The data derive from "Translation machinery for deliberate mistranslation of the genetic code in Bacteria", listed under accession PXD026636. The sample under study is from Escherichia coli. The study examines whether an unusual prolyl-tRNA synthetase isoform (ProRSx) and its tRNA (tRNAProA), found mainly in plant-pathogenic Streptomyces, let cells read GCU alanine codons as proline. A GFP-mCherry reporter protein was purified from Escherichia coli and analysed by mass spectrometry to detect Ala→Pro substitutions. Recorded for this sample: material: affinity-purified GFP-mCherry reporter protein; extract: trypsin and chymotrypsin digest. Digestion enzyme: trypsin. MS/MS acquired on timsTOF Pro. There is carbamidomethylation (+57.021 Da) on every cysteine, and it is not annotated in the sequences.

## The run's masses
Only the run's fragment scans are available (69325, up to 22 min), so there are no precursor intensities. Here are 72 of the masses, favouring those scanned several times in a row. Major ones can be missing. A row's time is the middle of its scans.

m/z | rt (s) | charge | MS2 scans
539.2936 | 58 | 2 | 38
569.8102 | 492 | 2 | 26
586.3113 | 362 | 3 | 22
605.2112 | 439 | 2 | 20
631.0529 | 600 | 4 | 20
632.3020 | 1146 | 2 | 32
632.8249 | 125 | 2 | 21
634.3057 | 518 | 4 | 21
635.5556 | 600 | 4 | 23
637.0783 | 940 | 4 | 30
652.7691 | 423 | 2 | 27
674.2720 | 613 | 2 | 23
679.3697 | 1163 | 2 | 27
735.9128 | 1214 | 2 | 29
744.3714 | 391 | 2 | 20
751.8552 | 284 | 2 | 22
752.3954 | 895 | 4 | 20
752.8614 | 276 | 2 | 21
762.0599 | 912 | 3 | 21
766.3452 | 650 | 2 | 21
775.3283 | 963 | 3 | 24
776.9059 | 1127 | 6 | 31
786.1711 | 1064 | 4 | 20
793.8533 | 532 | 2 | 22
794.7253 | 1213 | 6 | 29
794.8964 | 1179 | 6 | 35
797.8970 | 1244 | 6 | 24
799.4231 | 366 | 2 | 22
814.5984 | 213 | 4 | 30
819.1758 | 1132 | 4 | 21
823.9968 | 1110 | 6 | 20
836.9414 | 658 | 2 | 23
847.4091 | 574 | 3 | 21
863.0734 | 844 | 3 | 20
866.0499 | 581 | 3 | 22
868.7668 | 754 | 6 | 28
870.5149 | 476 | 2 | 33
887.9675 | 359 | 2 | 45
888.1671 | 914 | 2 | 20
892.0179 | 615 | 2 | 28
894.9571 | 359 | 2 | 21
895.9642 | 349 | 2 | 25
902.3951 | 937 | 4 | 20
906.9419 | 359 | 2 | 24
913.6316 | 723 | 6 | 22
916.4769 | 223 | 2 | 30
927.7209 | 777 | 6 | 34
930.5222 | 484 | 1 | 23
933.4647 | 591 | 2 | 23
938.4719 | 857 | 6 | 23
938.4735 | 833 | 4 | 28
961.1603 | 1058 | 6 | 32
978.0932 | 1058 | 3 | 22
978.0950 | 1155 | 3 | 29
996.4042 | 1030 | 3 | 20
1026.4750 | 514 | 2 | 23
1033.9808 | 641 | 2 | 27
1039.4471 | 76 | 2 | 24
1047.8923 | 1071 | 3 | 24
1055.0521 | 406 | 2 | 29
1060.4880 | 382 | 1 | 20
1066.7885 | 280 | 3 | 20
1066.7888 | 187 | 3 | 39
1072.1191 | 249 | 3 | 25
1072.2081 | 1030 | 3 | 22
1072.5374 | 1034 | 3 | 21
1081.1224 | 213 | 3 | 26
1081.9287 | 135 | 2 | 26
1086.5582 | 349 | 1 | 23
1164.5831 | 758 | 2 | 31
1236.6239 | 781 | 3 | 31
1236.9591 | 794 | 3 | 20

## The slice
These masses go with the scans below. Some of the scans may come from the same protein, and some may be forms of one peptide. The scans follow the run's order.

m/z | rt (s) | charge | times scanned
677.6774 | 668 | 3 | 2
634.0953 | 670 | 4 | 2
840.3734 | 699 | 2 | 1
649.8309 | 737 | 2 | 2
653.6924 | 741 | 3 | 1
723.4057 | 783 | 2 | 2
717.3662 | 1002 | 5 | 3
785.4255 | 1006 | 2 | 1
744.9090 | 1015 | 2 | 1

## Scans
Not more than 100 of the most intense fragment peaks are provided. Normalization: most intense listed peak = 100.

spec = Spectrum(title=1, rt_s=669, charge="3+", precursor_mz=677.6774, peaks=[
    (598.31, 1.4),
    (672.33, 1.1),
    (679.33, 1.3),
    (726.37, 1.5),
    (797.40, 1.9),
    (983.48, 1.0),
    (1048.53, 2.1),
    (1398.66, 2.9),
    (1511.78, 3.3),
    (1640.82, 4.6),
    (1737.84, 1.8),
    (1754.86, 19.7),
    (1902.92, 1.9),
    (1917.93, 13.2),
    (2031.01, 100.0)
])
Peptide call: IYNEISKEAWAQWQHK, very high, 99%
From: Probable Fe(2+)-trafficking protein (yggX, P0A8P4)
Fragment matches: 598.31 y4; 726.37 y5; 797.40 y6; 983.48 y7; 1511.78 y12; 1640.82 y13; 1754.86 y14; 1917.93 y15; 1048.53 b9; 1737.84 y14-NH3; 2031.01 precursor

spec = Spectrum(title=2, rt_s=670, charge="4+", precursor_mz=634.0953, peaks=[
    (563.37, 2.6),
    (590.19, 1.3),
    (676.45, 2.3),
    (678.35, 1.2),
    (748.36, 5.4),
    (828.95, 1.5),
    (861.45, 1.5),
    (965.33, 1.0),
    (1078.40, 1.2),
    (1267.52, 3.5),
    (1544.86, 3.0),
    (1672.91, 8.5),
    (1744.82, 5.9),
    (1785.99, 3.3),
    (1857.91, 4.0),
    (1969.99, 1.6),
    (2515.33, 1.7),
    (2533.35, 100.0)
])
Peptide call: RYEGEIIQSDRPGENILLFKR, high, 90%
From: Lactaldehyde dehydrogenase (aldA, P25553)
Fragment matches: 563.37 y4; 676.45 y5; 1544.86 y13; 1672.91 y14; 1785.99 y15; 748.36 b6; 861.45 b7; 1744.82 b15; 1857.91 b16; 2533.35 precursor

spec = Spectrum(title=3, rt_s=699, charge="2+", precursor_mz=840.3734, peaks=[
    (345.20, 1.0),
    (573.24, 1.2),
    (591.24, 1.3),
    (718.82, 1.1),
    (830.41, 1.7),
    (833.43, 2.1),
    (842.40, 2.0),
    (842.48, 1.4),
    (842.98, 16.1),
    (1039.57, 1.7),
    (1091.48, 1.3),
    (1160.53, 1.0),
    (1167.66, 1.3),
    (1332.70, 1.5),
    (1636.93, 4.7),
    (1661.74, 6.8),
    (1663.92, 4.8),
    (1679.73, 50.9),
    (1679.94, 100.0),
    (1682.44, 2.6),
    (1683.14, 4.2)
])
Peptide call: ENFEAMQGFHAGWR, high, 90%
From: Lactaldehyde dehydrogenase (aldA, P25553)
Fragment matches: 830.41 y7; 1160.53 y10; 718.82 y12++; 591.24 b5; 573.24 b5-H2O; 1679.73 precursor

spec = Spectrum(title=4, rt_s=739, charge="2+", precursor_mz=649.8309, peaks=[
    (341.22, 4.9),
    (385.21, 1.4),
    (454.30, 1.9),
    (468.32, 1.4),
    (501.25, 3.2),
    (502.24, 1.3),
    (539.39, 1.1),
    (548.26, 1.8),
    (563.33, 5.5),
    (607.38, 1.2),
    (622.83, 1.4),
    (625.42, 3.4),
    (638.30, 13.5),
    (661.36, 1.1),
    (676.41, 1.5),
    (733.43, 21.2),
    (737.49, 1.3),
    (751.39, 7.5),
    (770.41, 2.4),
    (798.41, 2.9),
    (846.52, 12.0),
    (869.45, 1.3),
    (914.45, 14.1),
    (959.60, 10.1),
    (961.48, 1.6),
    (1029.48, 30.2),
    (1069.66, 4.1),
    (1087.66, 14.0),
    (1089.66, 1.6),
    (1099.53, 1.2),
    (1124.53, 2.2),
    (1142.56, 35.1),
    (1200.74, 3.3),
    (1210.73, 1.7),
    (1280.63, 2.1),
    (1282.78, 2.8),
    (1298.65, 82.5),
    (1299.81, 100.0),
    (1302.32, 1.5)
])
Peptide call: GVIDYLHYYR, very high, 99%
From: Xaa-Pro dipeptidase (pepQ, Q8X8I1)
Fragment matches: 501.25 y3; 638.30 y4; 751.39 y5; 914.45 y6; 1029.48 y7; 1142.56 y8; 385.21 b4; 661.36 b6; 798.41 b7; 961.48 b8; 1124.53 b9; 1298.65 precursor
Likely co-fragmented peptide: VLQLLGLPYRK (2+, m/z 650.41): 341.22 b3; 454.30 b4; 563.33 y4; 676.41 y5; 733.43 y6; 737.49 b7; 846.52 y7; 959.60 y8; 1087.66 y9; 1200.74 y10

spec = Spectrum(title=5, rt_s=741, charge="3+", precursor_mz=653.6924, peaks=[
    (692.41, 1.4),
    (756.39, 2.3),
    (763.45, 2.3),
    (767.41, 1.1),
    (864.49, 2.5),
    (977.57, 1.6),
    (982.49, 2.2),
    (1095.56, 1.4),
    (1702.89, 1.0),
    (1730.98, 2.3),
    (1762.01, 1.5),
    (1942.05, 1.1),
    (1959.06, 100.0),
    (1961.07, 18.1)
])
Peptide call: VEERELPELTAEFIKR, high, 90%
From: Trigger factor (tig, P0A851)
Fragment matches: 692.41 y5; 763.45 y6; 864.49 y7; 756.39 b6; 982.49 b8; 1095.56 b9; 1959.06 precursor

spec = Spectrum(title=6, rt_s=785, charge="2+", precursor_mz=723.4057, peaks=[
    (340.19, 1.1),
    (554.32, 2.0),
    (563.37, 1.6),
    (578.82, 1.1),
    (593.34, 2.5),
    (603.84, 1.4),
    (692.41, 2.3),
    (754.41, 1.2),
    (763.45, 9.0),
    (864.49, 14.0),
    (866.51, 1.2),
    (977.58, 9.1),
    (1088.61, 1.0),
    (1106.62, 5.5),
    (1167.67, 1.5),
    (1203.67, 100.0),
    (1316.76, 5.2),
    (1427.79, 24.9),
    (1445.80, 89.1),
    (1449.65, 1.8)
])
Relative to scan 5, the neutral mass is about 513.26 Da lighter. Shared peaks include that scan's y5, y6 and y7.
Peptide call: ELPELTAEFIKR, very high, 99%
From: Trigger factor (tig, P0A851)
Fragment matches: 563.37 y4; 692.41 y5; 763.45 y6; 864.49 y7; 977.58 y8; 1106.62 y9; 1203.67 y10; 1316.76 y11; 340.19 b3; 754.41 b7; 1088.61 y9-H2O; 593.34 y10-H2O++; 1445.80 precursor

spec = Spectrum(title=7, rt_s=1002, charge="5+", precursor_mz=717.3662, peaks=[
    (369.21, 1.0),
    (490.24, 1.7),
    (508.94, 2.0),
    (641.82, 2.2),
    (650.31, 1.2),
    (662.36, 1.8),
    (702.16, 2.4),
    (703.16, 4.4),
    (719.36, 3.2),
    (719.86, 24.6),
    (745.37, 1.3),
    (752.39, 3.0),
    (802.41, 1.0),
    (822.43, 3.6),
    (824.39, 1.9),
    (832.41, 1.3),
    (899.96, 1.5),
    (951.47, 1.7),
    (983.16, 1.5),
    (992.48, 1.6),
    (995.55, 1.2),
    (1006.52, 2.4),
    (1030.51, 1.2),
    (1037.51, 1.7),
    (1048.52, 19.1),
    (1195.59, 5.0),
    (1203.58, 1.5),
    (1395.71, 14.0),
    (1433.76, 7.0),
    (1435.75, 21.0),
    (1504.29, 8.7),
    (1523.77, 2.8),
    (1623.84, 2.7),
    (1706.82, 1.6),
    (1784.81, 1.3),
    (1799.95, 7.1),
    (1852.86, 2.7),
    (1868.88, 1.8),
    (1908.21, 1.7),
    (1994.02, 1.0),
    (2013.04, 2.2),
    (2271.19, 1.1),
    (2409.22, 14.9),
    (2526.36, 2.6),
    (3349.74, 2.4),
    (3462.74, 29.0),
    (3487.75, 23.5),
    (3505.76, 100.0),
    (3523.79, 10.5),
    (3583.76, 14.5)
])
Peptide call: no peptide assigned

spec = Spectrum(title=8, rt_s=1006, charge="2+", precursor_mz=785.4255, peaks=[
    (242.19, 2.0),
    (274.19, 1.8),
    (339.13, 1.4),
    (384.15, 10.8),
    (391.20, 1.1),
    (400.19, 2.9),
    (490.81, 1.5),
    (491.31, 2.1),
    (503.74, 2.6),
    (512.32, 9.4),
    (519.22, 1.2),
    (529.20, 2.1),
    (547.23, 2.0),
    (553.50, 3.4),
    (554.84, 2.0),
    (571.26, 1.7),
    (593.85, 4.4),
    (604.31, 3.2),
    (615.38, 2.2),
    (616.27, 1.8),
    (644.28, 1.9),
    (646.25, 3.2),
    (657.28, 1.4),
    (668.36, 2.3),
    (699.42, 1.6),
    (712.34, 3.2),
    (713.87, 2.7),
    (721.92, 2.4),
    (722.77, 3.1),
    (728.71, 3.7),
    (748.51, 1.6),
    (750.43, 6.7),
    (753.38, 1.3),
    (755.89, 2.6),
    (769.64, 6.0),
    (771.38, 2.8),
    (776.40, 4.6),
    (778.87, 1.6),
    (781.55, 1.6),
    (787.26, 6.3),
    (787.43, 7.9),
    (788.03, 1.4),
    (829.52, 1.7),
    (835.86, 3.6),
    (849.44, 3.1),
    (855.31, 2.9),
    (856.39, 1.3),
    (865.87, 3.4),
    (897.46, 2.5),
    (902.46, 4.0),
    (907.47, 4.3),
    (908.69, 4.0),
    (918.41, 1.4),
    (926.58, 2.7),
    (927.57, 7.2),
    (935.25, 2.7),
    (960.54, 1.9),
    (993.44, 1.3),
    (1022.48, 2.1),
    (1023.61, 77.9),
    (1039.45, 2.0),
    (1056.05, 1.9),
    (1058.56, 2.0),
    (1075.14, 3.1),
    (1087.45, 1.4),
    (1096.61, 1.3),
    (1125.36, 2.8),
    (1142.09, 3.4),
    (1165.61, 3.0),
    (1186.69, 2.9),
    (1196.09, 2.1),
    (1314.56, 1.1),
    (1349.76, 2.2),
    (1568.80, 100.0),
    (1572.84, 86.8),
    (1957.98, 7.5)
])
Peptide call: GYYYPPTLLLDVR, very high, 99%
From: Lactaldehyde dehydrogenase (aldA, P25553)
Fragment matches: 274.19 y2; 615.38 y5; 829.52 y7; 926.58 y8; 1023.61 y9; 512.32 y9++; 1186.69 y10; 593.85 y10++; 1349.76 y11; 384.15 b3; 644.28 b5; 529.20 b4-H2O; 776.40 precursor-H2O++

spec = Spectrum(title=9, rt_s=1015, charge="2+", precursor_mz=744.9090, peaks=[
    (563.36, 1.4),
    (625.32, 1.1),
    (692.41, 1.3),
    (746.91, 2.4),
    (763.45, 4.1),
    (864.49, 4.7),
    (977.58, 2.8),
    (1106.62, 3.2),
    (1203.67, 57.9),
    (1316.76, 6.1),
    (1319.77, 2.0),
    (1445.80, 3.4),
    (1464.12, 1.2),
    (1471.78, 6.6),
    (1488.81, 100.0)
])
Relative to scan 6, the neutral mass is about 43.01 Da heavier. Recurring here: scan 6's y4, y5, y6, y7, y8, y9, y10 and y11.
Peptide call: [+43.0058]-ELPELTAEFIKR, high, 90%
From: Trigger factor (tig, P0A851)
Fragment matches: 563.36 y4; 692.41 y5; 763.45 y6; 864.49 y7; 977.58 y8; 1106.62 y9; 1203.67 y10; 1316.76 y11; 625.32 b5; 1488.81 precursor

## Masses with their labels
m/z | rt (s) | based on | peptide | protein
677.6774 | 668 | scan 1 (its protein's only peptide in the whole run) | IYNEISKEAWAQWQHK | yggX (rests on one peptide)
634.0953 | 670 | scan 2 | RYEGEIIQSDRPGENILLFKR | aldA
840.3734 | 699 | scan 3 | ENFEAMQGFHAGWR | aldA
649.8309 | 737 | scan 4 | GVIDYLHYYR | pepQ
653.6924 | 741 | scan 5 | VEERELPELTAEFIKR | tig
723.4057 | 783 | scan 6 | ELPELTAEFIKR | tig
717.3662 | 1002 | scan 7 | unassigned | -
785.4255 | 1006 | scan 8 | GYYYPPTLLLDVR | aldA
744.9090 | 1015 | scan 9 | [+43.0058]-ELPELTAEFIKR | tig

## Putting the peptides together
- Scans 2, 3 and 8: 3 peptides of Lactaldehyde dehydrogenase (aldA, P25553). These scans cover residues 121-141, 362-374 and 440-453 of its 479 residues.
- Scans 5, 6 and 9: 2 peptides of Trigger factor (tig, P0A851). These scans cover residues 240-255 of its 432 residues.